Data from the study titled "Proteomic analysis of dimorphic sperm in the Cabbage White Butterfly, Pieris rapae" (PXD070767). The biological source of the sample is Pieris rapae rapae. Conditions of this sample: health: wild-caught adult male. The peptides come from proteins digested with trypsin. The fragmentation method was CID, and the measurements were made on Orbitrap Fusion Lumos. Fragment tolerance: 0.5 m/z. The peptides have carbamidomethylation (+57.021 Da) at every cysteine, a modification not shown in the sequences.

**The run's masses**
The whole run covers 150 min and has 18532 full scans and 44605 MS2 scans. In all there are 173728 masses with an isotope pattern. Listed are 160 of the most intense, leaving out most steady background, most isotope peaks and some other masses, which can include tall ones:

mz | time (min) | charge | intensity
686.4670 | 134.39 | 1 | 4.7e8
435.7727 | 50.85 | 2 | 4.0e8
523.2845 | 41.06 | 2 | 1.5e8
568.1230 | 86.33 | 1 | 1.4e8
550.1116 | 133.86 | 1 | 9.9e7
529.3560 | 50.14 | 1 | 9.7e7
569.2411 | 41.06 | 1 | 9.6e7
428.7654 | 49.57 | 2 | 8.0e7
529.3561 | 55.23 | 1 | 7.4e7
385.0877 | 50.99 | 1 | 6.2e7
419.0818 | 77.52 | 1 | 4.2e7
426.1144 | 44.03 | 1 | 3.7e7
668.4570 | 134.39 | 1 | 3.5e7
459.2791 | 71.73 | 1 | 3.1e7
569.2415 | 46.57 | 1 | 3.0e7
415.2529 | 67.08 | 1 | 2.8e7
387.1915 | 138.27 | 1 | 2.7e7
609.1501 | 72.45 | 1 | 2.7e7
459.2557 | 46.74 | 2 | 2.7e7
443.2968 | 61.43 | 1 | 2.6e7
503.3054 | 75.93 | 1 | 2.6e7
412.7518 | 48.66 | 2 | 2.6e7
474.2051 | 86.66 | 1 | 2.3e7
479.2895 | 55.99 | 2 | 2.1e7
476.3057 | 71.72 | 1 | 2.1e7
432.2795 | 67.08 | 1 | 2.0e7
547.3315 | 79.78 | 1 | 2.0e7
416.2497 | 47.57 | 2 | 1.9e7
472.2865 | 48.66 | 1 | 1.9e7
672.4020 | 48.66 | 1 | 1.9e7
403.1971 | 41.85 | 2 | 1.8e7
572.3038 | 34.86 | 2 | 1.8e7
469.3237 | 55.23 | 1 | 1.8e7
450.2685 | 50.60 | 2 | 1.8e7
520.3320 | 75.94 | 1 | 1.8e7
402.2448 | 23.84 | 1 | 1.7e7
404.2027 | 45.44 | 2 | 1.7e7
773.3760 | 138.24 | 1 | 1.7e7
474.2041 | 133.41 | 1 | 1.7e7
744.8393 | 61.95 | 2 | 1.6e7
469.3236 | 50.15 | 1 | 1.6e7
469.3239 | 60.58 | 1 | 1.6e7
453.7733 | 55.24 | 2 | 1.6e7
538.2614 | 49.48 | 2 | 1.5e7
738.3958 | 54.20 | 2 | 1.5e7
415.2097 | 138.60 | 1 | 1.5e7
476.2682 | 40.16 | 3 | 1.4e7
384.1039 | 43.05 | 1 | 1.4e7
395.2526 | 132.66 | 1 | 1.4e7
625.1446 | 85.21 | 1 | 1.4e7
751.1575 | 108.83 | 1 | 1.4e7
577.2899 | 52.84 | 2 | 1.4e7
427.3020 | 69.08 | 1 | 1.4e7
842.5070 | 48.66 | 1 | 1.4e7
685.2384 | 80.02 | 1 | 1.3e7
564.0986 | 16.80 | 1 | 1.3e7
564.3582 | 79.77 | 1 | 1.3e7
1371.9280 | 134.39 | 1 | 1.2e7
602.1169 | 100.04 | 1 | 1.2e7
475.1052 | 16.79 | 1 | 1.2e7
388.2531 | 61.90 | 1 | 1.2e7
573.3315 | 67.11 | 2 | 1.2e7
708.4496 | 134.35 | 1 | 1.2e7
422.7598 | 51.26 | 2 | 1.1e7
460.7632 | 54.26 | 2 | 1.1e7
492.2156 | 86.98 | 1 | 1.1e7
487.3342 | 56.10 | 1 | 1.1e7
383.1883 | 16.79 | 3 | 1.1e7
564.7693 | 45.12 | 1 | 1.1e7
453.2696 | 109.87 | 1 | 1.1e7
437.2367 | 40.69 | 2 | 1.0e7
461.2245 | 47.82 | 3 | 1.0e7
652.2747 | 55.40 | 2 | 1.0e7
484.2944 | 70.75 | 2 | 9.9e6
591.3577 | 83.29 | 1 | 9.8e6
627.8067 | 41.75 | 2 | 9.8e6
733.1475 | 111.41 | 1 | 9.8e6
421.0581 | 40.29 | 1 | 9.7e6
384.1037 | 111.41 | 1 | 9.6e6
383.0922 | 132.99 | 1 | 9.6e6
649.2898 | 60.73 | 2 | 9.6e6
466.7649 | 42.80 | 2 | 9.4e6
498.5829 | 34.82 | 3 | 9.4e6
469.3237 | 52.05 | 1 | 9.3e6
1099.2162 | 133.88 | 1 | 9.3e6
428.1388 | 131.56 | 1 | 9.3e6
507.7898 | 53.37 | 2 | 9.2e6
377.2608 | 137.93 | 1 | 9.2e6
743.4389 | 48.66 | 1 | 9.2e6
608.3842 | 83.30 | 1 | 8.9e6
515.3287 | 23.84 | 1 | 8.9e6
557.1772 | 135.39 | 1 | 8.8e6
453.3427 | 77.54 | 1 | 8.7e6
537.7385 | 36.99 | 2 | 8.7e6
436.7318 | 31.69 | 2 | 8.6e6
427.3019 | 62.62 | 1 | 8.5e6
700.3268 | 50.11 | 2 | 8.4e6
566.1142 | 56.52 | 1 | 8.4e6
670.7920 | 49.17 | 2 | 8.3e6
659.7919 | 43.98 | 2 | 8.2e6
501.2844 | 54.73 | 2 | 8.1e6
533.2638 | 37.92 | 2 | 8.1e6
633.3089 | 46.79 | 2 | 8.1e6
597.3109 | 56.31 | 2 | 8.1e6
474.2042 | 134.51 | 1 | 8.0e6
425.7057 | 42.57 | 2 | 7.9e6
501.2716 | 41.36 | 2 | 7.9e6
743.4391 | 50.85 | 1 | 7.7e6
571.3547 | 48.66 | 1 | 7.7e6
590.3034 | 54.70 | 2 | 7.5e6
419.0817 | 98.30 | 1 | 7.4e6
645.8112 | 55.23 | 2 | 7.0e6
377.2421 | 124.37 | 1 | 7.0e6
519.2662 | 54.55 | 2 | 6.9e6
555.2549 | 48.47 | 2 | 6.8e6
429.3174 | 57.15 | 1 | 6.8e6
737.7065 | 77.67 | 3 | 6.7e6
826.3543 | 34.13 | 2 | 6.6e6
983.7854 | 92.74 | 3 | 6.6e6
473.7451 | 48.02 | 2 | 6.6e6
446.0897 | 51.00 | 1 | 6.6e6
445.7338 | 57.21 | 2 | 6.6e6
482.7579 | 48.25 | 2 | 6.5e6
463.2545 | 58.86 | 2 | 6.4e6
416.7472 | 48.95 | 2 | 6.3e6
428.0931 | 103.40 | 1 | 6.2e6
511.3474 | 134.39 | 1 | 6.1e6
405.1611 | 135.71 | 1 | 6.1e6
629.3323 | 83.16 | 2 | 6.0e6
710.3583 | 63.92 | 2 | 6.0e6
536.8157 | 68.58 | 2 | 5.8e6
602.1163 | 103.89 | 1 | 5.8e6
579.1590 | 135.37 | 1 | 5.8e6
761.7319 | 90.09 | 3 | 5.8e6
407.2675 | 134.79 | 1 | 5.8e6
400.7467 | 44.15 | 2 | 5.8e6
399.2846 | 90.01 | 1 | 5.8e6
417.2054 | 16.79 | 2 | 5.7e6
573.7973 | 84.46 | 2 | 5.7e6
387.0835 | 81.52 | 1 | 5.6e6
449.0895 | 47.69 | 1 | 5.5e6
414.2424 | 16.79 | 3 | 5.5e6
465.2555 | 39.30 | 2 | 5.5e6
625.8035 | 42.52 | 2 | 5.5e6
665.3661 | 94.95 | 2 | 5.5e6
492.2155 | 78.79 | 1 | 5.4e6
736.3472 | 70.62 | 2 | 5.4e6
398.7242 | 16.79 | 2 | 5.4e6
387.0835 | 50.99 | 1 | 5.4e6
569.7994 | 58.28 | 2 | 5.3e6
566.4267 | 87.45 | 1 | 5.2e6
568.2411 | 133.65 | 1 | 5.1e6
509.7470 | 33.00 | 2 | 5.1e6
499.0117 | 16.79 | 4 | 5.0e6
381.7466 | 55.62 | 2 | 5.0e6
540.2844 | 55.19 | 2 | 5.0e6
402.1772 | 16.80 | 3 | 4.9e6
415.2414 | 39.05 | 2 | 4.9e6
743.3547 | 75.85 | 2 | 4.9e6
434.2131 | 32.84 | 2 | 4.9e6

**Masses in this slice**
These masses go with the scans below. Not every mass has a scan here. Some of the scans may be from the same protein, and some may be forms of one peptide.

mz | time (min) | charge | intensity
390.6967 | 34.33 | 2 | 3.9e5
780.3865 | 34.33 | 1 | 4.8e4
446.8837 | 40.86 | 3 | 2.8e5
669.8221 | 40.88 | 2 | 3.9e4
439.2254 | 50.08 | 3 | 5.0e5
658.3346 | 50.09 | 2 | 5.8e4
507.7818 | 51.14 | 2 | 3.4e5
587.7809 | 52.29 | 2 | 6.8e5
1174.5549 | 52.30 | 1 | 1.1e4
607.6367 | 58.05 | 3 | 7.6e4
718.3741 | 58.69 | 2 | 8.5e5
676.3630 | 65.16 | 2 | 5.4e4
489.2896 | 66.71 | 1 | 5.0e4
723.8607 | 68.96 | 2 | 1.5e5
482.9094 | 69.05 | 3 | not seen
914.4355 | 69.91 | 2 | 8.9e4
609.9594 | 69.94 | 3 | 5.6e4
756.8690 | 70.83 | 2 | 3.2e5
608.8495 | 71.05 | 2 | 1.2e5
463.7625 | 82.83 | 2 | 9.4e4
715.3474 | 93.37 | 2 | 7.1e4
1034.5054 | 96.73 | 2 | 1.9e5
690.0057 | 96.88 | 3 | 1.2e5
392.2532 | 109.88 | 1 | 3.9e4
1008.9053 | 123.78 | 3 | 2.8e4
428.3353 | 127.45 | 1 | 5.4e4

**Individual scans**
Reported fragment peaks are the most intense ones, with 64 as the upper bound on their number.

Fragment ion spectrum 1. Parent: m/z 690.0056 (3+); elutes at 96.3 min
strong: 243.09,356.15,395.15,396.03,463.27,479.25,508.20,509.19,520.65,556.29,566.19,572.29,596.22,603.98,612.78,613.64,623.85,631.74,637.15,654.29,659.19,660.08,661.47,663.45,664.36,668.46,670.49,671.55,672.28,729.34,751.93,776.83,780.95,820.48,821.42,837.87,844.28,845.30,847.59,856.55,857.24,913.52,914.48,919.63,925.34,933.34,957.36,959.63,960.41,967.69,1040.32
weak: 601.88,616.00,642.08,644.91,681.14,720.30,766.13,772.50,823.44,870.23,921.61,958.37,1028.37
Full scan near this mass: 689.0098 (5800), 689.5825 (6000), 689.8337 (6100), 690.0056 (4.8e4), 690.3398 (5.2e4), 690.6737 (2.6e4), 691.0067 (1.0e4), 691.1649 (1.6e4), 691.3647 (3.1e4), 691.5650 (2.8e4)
Annotation: 395.15 (y3 +YGR); 508.20 (y4 +I); 637.15 (y5 +E); 925.34 (y7 +CQ); 463.27 (y7^2); 1040.32 (y8 +D); 520.65 (y8^2); 556.29 (y9^2 +A); 612.78 (y10^2 +L); 670.49 (y11^2 +D); 751.93 (y12^2 +Y); 857.24 (y14^2 +PI); 913.52 (y15^2 +L); 243.09 (b2 +LE); 356.15 (b3 +L); 566.19 (b5 +PI); 729.34 (b6 +Y); 844.28 (b7 +D); 957.36 (b8 +L); 479.25 (b8^2); 1028.37 (b9 +A); 572.29 (b10^2 +D); 780.95 (b13^2 +CQE); 837.87 (b14^2 +I); 396.03 (y3 13C); 845.30 (b7 13C); 958.37 (b8 13C)
Assignment: LELPIYDLADCQEIYGR (secure)

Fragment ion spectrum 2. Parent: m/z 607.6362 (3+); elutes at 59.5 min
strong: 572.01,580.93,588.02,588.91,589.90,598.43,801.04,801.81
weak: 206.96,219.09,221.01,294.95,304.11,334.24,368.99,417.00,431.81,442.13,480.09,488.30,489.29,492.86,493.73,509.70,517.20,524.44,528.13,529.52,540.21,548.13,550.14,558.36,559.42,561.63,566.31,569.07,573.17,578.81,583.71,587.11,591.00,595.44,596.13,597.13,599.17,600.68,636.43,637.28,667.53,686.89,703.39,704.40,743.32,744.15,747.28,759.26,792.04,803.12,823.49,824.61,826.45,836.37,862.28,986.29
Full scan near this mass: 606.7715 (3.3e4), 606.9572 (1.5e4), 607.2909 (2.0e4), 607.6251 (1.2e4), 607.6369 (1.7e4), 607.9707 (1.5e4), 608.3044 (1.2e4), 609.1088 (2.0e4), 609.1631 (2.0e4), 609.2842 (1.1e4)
Annotation: 304.11 (y2 +ER); 488.30 (y4 +AL); 747.28 (y6 +CV); 862.28 (y7 +D); 431.81 (y7^2); 524.44 (y10^2 +GGA); 588.91 (y11^2 +E); 637.28 (y12^2 +P); 686.89 (y13^2 +V); 792.04 (y15^2 +IP); 548.13 (b5); 667.53 (b13^2); 759.26 (b15^2 +AL); 221.01 (b2-H2O); 334.24 (b3-H2O); 489.29 (y4 13C)
Assignment: THIPVPEGGADCVALER (secure)

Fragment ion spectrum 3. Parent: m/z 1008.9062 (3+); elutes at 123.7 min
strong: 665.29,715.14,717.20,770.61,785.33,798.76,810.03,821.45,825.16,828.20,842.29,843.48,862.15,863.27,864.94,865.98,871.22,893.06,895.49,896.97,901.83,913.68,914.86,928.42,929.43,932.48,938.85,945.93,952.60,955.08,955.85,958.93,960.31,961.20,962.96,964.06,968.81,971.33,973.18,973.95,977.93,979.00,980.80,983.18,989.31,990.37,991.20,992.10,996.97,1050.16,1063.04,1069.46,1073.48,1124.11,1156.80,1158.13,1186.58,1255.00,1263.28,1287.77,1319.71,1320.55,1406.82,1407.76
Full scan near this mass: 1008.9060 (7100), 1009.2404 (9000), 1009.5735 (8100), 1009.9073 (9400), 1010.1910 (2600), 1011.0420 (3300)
Annotation: 785.33 (y7); 842.29 (y8 +G); 1069.46 (y11 +GGL); 798.76 (y17^2); 1050.16 (y21^2); 1406.82 (y28^2); 1073.48 (b10); 1186.58 (b11 +L)
Assignment: IVPTDSVITFLGWGSVLGIGGLGGQVLLQK (probable)

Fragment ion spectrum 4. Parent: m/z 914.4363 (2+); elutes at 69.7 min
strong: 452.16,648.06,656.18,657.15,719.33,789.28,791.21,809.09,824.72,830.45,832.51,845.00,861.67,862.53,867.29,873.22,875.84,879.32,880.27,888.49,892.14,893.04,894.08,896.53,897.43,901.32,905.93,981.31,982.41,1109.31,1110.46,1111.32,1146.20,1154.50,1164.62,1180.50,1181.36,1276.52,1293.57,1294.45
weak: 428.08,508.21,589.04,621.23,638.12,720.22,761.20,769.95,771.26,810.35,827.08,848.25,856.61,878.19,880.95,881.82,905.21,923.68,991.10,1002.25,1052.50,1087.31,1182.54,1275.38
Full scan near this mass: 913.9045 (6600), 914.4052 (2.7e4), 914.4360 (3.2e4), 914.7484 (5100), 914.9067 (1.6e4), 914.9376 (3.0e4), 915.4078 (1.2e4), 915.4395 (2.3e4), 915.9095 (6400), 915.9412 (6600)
Annotation: 638.12 (y5); 867.29 (y7 +TQ); 981.31 (y8 +N); 1052.50 (y9 +A); 1109.31 (y10 +G); 1180.50 (y11 +A); 1293.57 (y12 +L); 648.06 (b5); 719.33 (b6 +A); 621.23 (y5-NH3); 1276.52 (y12-NH3); 905.21 (precursor-H2O^2); 720.22 (b6 13C); 1110.46 (y10 13C); 1181.36 (y11 13C); 1294.45 (y12 13C)
Assignment: YQGWLAGANTQFDTQK (secure)

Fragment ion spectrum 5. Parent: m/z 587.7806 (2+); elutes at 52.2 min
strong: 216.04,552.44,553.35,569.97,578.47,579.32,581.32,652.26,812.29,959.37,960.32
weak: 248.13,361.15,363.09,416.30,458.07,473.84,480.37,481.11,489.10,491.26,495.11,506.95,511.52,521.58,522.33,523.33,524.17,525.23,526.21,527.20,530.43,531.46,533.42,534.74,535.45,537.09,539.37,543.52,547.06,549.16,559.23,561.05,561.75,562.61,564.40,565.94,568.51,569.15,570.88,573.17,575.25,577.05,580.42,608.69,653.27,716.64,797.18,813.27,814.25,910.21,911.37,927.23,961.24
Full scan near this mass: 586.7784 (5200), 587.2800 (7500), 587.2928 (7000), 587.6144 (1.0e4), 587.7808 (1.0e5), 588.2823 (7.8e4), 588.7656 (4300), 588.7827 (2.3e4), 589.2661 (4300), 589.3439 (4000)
Annotation: 248.13 (y2 +TK); 361.15 (y3 +I); 581.32 (y5 +GY); 652.26 (y6 +A); 812.29 (y7 +C); 959.37 (y8 +F); 480.37 (y8^2); 216.04 (b2 +TN); 363.09 (b3 +F); 814.25 (b7); 927.23 (b8 +I); 577.05 (b5-NH3); 797.18 (b7-NH3); 910.21 (b8-NH3); 495.11 (a4); 653.27 (y6 13C); 813.27 (y7 13C); 911.37 (b8-NH3 13C); 960.32 (y8 13C)
Assignment: TNFCAGYITK (secure)

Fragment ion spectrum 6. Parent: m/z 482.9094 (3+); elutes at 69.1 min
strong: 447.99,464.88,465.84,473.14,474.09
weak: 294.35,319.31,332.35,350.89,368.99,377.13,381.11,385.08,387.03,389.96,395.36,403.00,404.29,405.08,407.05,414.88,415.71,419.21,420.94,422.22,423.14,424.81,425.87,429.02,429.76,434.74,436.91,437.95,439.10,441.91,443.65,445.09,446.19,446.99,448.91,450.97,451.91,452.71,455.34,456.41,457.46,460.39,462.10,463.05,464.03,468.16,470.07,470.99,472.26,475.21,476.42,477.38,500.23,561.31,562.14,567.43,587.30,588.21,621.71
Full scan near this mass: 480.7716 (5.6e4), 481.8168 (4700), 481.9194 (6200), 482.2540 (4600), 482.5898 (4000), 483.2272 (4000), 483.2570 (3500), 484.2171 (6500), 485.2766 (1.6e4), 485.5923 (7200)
Annotation: 377.13 (y3 +SDR); 447.99 (y4 +A); 561.31 (y5 +I); 588.21 (b4); 443.65 (b8^2); 500.23 (b9^2 +I); 448.91 (y4 13C)
Assignment: QLWCGAAVIASDR (probable)

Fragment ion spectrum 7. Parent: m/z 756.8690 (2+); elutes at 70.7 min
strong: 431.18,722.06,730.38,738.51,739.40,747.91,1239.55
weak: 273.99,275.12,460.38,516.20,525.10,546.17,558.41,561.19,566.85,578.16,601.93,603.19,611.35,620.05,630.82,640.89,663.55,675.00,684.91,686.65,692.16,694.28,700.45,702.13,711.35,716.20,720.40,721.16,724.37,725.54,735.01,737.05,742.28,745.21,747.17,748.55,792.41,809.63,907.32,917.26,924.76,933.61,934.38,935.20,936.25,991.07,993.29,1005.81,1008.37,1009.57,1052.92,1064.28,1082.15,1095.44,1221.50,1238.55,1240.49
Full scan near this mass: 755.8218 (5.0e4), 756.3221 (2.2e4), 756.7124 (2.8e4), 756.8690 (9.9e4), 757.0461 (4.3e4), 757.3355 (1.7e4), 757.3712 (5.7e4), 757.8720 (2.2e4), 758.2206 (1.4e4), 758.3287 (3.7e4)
Annotation: 275.12 (y3 +GAK); 431.18 (y5 +GV); 792.41 (y8 +TLF); 1008.37 (y10 +TD); 1095.44 (y11 +S); 1239.55 (y13 +SG); 273.99 (b2 +WS); 935.20 (b9); 1238.55 (b12 +FGV); 561.19 (y6-NH3); 1221.50 (y13-H2O); 611.35 (y13-H2O^2); 917.26 (b9-H2O); 1064.28 (b10-H2O); 578.16 (y6 or a6); 747.91 (precursor-H2O^2); 1240.49 (y13 13C)
Assignment: WSSGSTDTLFGVGAK (secure)

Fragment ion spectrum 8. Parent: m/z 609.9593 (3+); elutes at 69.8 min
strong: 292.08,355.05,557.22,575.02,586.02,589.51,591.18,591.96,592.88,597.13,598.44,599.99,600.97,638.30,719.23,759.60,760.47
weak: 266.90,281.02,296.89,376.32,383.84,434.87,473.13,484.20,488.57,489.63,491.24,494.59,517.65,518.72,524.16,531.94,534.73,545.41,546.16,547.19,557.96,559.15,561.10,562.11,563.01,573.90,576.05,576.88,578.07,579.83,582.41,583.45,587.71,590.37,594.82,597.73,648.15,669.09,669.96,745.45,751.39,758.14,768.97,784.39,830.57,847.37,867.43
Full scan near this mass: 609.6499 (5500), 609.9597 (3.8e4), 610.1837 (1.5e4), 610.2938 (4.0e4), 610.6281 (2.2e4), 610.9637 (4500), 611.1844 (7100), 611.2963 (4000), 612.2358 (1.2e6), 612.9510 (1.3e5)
The same neutral mass as scan 4, in a different charge state and at about the same time. The peaks in common include scan 4's b5, b6, y5 and y7.
Annotation: 376.32 (y3 +TQK); 638.30 (y5 +FD); 867.43 (y7 +TQ); 768.97 (y14^2); 292.08 (b2 +YQ); 648.15 (b5 +GWL); 719.23 (b6 +A); 847.37 (b8 +GA); 531.94 (b10^2 +NT); 491.24 (y4 or y8^2)
Assignment: YQGWLAGANTQFDTQK (secure)

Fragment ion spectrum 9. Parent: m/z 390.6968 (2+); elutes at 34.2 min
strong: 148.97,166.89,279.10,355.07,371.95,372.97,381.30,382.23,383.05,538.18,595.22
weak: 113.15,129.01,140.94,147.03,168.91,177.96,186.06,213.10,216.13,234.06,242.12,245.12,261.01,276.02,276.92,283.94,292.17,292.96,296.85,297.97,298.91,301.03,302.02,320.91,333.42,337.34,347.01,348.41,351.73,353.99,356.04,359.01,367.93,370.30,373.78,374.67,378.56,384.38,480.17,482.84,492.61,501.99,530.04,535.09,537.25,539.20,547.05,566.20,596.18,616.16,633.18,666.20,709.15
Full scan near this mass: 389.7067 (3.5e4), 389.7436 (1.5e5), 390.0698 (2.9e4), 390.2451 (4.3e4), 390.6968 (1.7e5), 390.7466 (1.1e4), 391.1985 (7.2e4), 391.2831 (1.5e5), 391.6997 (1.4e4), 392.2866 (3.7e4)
Annotation: 147.03 (y1 +K); 234.06 (y2 +S); 480.17 (y4 +VF); 595.22 (y5 +D); 355.07 (y6^2 +N); 186.06 (b2 +AN); 301.03 (b3 +D); 129.01 (y1-H2O); 216.13 (y2-H2O); 168.91 (b2-NH3); 283.94 (b3-NH3); 616.16 (b6-H2O); 596.18 (y5 13C)
Assignment: ANDVFSK (secure)

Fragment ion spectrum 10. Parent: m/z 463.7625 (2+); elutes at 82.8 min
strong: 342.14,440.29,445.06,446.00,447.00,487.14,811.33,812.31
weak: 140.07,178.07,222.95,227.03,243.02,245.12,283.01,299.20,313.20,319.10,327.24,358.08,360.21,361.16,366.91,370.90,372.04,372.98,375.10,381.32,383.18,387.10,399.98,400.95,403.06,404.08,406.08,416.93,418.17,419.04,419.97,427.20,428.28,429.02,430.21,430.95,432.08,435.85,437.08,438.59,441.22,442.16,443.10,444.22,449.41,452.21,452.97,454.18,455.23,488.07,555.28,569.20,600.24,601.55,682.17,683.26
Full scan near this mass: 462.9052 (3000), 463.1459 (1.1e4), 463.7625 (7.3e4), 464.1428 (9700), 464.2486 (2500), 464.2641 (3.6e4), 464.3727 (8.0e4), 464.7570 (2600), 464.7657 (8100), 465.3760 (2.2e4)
Annotation: 245.12 (y2 +EP); 358.08 (y3 +L); 487.14 (y4 +E); 600.24 (y5 +L); 440.29 (b5); 569.20 (b6 +E); 682.17 (b7 +L); 811.33 (b8 +E); 227.03 (y2-H2O); 441.22 (b5 13C); 488.07 (y4 13C); 683.26 (b7 13C); 812.31 (b8 13C)
Assignment: VGVALELEP (favoured)

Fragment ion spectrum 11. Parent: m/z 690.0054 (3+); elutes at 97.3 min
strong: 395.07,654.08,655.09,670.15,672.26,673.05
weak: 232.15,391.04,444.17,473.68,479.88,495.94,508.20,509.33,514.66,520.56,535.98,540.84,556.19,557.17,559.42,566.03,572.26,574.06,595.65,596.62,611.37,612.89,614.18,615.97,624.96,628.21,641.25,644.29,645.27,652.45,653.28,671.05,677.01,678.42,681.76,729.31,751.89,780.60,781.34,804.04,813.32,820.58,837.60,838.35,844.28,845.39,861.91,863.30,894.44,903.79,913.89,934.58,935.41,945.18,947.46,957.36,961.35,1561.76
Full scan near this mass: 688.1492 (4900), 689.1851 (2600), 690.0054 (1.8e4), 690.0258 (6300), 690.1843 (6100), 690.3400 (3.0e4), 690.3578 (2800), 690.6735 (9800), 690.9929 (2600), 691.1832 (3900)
Same precursor as scan 1. Shared peaks include that scan's y3, y4, y8^2, y9^2, y10^2, y11^2, y12^2 and y15^2.
Annotation: 232.15 (y2 +GR); 395.07 (y3 +Y); 508.20 (y4 +I); 520.56 (y8^2); 556.19 (y9^2 +A); 612.89 (y10^2 +L); 670.15 (y11^2 +D); 751.89 (y12^2 +Y); 913.89 (y15^2 +LPI); 729.31 (b6); 844.28 (b7 +D); 957.36 (b8 +L); 514.66 (b9^2 +A); 572.26 (b10^2 +D); 652.45 (b11^2 +C); 780.60 (b13^2 +QE); 837.60 (b14^2 +I); 947.46 (b16^2 +YG)
Assignment: LELPIYDLADCQEIYGR (secure)

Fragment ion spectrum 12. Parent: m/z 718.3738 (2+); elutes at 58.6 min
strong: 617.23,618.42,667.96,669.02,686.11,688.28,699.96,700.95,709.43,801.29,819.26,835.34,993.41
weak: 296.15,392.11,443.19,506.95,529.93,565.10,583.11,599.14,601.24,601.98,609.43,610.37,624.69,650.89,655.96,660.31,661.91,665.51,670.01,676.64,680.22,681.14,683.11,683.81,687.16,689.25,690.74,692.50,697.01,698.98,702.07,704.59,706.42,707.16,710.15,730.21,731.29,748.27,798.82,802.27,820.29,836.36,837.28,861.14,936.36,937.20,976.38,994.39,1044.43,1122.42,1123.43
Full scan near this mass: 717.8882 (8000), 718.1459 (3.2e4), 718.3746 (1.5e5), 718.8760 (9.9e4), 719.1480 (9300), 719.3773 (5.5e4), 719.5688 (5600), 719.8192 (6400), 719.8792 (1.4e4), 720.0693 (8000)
Annotation: 392.11 (y4); 617.23 (y6 +PQ); 688.28 (y7 +A); 835.34 (y8 +F); 936.36 (y9 +T); 993.41 (y10 +G); 1122.42 (y11 +E); 669.02 (y13^2 +TL); 443.19 (b4); 601.24 (b6 +GT); 748.27 (b7 +F); 819.26 (b8 +A); 1044.43 (b10 +PQ); 976.38 (y10-NH3); 609.43 (y12-H2O^2); 296.15 (b3-H2O); 583.11 (b6-H2O); 730.21 (b7-H2O); 801.29 (b8-H2O); 709.43 (precursor-H2O^2); 689.25 (y7 13C); 731.29 (b7-H2O 13C); 802.27 (b8-H2O 13C); 820.29 (b8 13C); 836.36 (y8 13C); 937.20 (y9 13C); 994.39 (y10 13C); 1123.43 (y11 13C)
Assignment: VTLEGTFAPQTGSK (secure)

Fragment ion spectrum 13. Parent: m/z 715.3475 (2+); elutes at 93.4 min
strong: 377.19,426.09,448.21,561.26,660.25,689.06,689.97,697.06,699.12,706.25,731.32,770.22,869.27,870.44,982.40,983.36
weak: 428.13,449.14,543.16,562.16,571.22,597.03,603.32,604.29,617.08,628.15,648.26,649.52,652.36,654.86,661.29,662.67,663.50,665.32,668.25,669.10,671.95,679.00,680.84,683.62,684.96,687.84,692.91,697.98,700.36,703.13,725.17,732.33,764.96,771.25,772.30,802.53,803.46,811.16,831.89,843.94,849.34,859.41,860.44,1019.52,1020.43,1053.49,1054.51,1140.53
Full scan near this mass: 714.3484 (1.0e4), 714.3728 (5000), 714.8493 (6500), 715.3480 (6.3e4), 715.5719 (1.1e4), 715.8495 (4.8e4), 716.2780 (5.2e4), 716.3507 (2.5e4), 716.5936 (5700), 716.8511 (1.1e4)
Compared with scan 6, the neutral mass is about 17.03 Da lighter. Recurring here: scan 6's y3, y4 and y5. Moved by the same mass: scan 6's b4 to 571.22.
Annotation: 377.19 (y3 +SDR); 448.21 (y4 +A); 561.26 (y5 +I); 660.25 (y6 +V); 731.32 (y7 +A); 859.41 (y9 +GA); 1019.52 (y10 +C); 603.32 (y11^2 +W); 571.22 (b4); 628.15 (b5 +G); 699.12 (b6 +A); 770.22 (b7 +A); 869.27 (b8 +V); 982.40 (b9 +I); 1053.49 (b10 +A); 1140.53 (b11 +S); 543.16 (a4); 706.25 (precursor-H2O^2); 449.14 (y4 13C); 562.16 (y5 13C); 661.29 (y6 13C); 732.33 (y7 13C); 771.25 (b7 13C); 860.44 (y9 13C); 870.44 (b8 13C); 983.36 (b9 13C); 1020.43 (y10 13C)
Assignment: [Gln->pyro-Glu]-QLWCGAAVIASDR (secure)

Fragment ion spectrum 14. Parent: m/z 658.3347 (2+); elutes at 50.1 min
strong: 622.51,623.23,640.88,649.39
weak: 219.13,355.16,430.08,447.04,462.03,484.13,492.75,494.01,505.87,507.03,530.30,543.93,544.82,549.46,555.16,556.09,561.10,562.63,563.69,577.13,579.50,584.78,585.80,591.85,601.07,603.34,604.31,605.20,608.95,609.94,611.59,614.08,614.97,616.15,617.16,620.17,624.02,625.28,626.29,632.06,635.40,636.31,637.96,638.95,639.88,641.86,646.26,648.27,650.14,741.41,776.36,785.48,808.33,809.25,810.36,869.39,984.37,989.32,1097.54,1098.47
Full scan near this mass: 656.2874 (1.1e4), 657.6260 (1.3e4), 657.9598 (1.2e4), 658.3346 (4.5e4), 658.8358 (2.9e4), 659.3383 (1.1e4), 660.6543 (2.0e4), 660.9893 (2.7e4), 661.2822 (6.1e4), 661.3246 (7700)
Annotation: 355.16 (y3 +HAK); 555.16 (y5 +SL); 626.29 (y6 +A); 741.41 (y7 +D); 869.39 (y8 +Q); 984.37 (y9 +D); 1097.54 (y10 +L); 549.46 (y10^2); 219.13 (b2 +FA); 447.04 (b4 +LD); 1098.47 (b10); 649.39 (precursor-H2O^2)
Assignment: FALDQDASLHAK (secure)

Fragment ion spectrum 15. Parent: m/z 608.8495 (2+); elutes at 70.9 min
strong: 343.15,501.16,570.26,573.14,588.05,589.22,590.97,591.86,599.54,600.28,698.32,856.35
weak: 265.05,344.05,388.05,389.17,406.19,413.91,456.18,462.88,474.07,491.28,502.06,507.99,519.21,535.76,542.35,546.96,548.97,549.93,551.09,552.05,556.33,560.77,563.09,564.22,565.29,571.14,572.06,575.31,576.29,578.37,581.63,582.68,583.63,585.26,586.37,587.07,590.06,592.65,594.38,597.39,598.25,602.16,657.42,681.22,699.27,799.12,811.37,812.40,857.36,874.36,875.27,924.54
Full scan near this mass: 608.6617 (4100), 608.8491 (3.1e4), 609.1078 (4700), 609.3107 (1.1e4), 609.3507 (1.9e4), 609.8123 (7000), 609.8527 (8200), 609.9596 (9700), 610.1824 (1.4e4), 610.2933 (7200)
Annotation: 343.15 (y3 +PVK); 456.18 (y4 +L); 570.26 (y5 +N); 698.32 (y6 +Q); 811.37 (y7 +I); 924.54 (y8 +L); 462.88 (y8^2); 406.19 (b3 +EYL); 519.21 (b4 +I); 874.36 (b7 +QNL); 681.22 (y6-NH3); 388.05 (b3-H2O); 501.16 (b4-H2O); 856.35 (b7-H2O); 265.05 (a2); 491.28 (a4); 599.54 (precursor-H2O^2); 502.06 (b4-H2O 13C); 571.14 (y5 13C); 699.27 (y6 13C); 875.27 (b7 13C)
Assignment: EYLIQNLPVK (secure)

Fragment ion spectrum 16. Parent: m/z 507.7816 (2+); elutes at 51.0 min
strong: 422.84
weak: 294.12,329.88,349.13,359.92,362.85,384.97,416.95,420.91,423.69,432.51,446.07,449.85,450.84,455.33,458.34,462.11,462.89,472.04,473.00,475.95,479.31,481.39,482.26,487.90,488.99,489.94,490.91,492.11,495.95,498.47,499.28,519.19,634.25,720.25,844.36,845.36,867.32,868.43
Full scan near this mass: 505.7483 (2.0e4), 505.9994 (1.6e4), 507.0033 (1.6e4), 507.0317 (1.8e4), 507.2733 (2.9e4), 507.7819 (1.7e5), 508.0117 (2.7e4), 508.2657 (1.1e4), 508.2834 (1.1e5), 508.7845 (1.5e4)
Annotation: 462.11 (y4); 844.36 (y8); 422.84 (y8^2); 458.34 (y9^2 +A); 845.36 (y8 13C)
Assignment: VAPIDGLSSR (secure)

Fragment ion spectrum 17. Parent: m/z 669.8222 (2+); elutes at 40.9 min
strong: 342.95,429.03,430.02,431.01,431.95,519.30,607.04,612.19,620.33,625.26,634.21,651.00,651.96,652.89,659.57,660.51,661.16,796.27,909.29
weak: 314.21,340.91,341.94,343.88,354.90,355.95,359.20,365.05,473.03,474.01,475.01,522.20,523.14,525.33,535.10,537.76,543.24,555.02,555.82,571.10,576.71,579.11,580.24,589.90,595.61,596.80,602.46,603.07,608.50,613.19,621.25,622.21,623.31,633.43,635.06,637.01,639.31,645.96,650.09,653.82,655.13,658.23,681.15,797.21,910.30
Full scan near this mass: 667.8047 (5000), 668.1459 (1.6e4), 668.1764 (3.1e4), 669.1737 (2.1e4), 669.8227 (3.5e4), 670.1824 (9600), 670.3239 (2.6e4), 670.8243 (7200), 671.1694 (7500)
Annotation: 365.05 (y3 +SMK); 681.15 (y6 +CGV); 796.27 (y7 +D); 909.29 (y8 +L); 519.30 (y9^2 +K); 576.71 (y10^2 +D); 620.33 (y11^2 +S); 430.02 (b4); 543.24 (b5 +L); 658.23 (b6 +D); 525.33 (b5-H2O); 660.51 (precursor-H2O^2); 797.21 (y7 13C); 910.30 (y8 13C)
Assignment: VSDKLDCGVSMK (secure)

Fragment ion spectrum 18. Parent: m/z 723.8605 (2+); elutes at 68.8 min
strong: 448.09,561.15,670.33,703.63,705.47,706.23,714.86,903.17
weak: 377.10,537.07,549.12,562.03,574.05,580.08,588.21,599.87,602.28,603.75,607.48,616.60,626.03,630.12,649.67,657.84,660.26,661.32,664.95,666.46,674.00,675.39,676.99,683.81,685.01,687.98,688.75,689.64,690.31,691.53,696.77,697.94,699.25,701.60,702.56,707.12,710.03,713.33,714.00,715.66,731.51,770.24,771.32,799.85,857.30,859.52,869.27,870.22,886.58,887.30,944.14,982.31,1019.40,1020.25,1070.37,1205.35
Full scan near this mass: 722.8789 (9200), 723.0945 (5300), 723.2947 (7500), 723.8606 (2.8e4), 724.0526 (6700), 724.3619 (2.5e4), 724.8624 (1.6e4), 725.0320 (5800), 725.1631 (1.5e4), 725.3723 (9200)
The same neutral mass as scan 6, at another charge and at about the same time. Recurring here: scan 6's b4, y3, y4 and y5.
Annotation: 377.10 (y3 +SDR); 448.09 (y4 +A); 561.15 (y5 +I); 660.26 (y6 +V); 731.51 (y7 +A); 859.52 (y9 +GA); 1019.40 (y10 +C); 1205.35 (y11 +W); 588.21 (b4); 886.58 (b8); 1070.37 (b10 +IA); 713.33 (y7-H2O); 699.25 (b6-NH3); 770.24 (b7-NH3); 869.27 (b8-NH3); 982.31 (b9-NH3); 714.86 (precursor-H2O^2); 562.03 (y5 13C); 870.22 (b8-NH3 13C)
Assignment: QLWCGAAVIASDR (secure)

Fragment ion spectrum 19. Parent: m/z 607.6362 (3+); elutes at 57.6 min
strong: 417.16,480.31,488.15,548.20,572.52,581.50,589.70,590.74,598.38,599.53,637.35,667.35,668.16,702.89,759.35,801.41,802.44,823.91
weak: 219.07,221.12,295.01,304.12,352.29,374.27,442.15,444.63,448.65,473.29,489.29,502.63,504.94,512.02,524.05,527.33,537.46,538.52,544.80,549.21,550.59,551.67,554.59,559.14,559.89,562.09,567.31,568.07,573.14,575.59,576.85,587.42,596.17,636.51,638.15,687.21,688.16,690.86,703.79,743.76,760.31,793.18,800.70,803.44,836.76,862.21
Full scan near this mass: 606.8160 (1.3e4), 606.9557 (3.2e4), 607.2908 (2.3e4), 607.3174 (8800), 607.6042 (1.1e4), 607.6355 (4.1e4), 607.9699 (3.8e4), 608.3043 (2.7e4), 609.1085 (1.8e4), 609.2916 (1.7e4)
The same precursor as scan 2, but 2 min earlier. Shared peaks include scan 2's b5, b13^2, b15^2, y2, y4, y7, y12^2 and y13^2.
Annotation: 304.12 (y2 +ER); 417.16 (y3 +L); 488.15 (y4 +A); 587.42 (y5 +V); 374.27 (y6^2 +C); 862.21 (y7 +D); 637.35 (y12^2); 687.21 (y13^2 +V); 548.20 (b5); 444.63 (b9^2); 480.31 (b10^2 +A); 667.35 (b13^2 +DCV); 702.89 (b14^2 +A); 759.35 (b15^2 +L); 823.91 (b16^2 +E); 489.29 (y4 13C)
Assignment: THIPVPEGGADCVALER (secure)

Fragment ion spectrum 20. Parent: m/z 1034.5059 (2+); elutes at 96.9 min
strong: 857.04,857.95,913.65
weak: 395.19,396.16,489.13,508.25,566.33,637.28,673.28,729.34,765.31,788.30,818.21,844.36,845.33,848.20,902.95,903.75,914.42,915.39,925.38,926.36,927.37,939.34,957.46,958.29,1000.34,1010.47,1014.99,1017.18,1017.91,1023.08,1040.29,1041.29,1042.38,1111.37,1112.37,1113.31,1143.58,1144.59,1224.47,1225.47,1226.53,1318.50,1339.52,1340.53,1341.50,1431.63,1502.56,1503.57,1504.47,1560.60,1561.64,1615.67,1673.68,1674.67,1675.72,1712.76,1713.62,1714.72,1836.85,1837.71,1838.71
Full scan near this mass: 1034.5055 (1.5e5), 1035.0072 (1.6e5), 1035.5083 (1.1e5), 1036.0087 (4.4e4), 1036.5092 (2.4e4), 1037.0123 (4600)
Same neutral mass as scan 1, in a different charge state. Shared peaks include that scan's b8, y3, y4, y5, y7, y8, y14^2 and y15^2.
Annotation: 395.19 (y3 +YGR); 508.25 (y4 +I); 637.28 (y5 +E); 765.31 (y6 +Q); 925.38 (y7 +C); 1040.29 (y8 +D); 1111.37 (y9 +A); 1224.47 (y10 +L); 1339.52 (y11 +D); 1502.56 (y12 +Y); 1615.67 (y13 +I); 1712.76 (y14 +P); 857.04 (y14^2); 913.65 (y15^2 +L); 566.33 (b5); 729.34 (b6 +Y); 844.36 (b7 +D); 957.46 (b8 +L); 1143.58 (b10 +AD); 1431.63 (b12 +CQ); 1560.60 (b13 +E); 1673.68 (b14 +I); 1836.85 (b15 +Y); 1010.47 (b9-H2O); 396.16 (y3 13C); 926.36 (y7 13C); 958.29 (b8 13C); 1041.29 (y8 13C); 1112.37 (y9 13C); 1144.59 (b10 13C); 1225.47 (y10 13C); 1340.53 (y11 13C); 1503.57 (y12 13C); 1561.64 (b13 13C); 1674.67 (b14 13C); 1713.62 (y14 13C)
Assignment: LELPIYDLADCQEIYGR (secure)

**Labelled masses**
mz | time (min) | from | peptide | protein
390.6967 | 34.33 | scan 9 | ANDVFSK | Voltage-dependent anion-selective channel protein 3 (A0A821QYU7)
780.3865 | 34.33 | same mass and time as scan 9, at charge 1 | ANDVFSK | Voltage-dependent anion-selective channel protein 3 (A0A821QYU7)
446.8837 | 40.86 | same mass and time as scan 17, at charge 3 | VSDKLDCGVSMK | Voltage-dependent anion-selective channel protein 3 (A0A821QYU7)
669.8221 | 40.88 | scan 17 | VSDKLDCGVSMK | Voltage-dependent anion-selective channel protein 3 (A0A821QYU7)
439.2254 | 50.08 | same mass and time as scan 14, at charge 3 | FALDQDASLHAK | Voltage-dependent anion-selective channel protein 3 (A0A821QYU7)
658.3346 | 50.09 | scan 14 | FALDQDASLHAK | Voltage-dependent anion-selective channel protein 3 (A0A821QYU7)
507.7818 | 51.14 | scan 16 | VAPIDGLSSR | Peptidase S1 domain-containing protein (A0A9P0STV4)
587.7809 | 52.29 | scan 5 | TNFCAGYITK | Peptidase S1 domain-containing protein (A0A9P0STV4)
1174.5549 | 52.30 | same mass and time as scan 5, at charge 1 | TNFCAGYITK | Peptidase S1 domain-containing protein (A0A9P0STV4)
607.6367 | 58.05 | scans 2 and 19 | THIPVPEGGADCVALER | C-type lectin domain-containing protein (A0A9P0TWD1)
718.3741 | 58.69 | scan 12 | VTLEGTFAPQTGSK | Voltage-dependent anion-selective channel protein 3 (A0A821QYU7)
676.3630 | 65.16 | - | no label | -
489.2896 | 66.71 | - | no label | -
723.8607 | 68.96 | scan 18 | QLWCGAAVIASDR | a variant or close relative of Peptidase S1 domain-containing protein (A0A9P0STV4)
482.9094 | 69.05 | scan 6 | QLWCGAAVIASDR | a variant or close relative of Peptidase S1 domain-containing protein (A0A9P0STV4)
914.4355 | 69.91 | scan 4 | YQGWLAGANTQFDTQK | Voltage-dependent anion-selective channel protein 3 (A0A821QYU7)
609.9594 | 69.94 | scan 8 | YQGWLAGANTQFDTQK | Voltage-dependent anion-selective channel protein 3 (A0A821QYU7)
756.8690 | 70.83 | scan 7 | WSSGSTDTLFGVGAK | Voltage-dependent anion-selective channel protein 3 (A0A821QYU7)
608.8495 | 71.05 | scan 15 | EYLIQNLPVK | C-type lectin domain-containing protein (A0A9P0TWD1)
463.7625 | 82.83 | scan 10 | VGVALELEP (uncertain) | Voltage-dependent anion-selective channel protein 3 (A0A821QYU7), if the peptide is right
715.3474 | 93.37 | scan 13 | [Gln->pyro-Glu]-QLWCGAAVIASDR | a variant or close relative of Peptidase S1 domain-containing protein (A0A9P0STV4)
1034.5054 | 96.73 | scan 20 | LELPIYDLADCQEIYGR | Peptidase S1 domain-containing protein (A0A9P0STV4)
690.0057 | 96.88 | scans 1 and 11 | LELPIYDLADCQEIYGR | Peptidase S1 domain-containing protein (A0A9P0STV4)
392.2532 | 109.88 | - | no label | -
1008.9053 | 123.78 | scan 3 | IVPTDSVITFLGWGSVLGIGGLGGQVLLQK | a variant or close relative of Peptidase S1 domain-containing protein (A0A9P0STV4)
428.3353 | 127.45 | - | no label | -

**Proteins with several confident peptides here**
- Scans 1, 3, 5, 6, 11, 13, 16, 18 and 20: 5 peptides of Peptidase S1 domain-containing protein (PIBRA_LOCUS1333, A0A9P0STV4, Pieris brassicae) or of its close relatives.
- Scans 2, 15 and 19: 2 peptides of C-type lectin domain-containing protein (PIBRA_LOCUS12549, A0A9P0TWD1, Pieris brassicae). These scans cover residues 41-50 and 142-158 of its 490 residues.
- Scans 4, 7, 8, 9, 12, 14 and 17: 6 peptides of Voltage-dependent anion-selective channel protein 3 (PMACD_LOCUS5156, A0A821QYU7, Pieris macdunnoughi). These scans cover residues 13-19, 96-109, 145-160 and 197-235 of its 282 residues. Scan 10 may belong here too.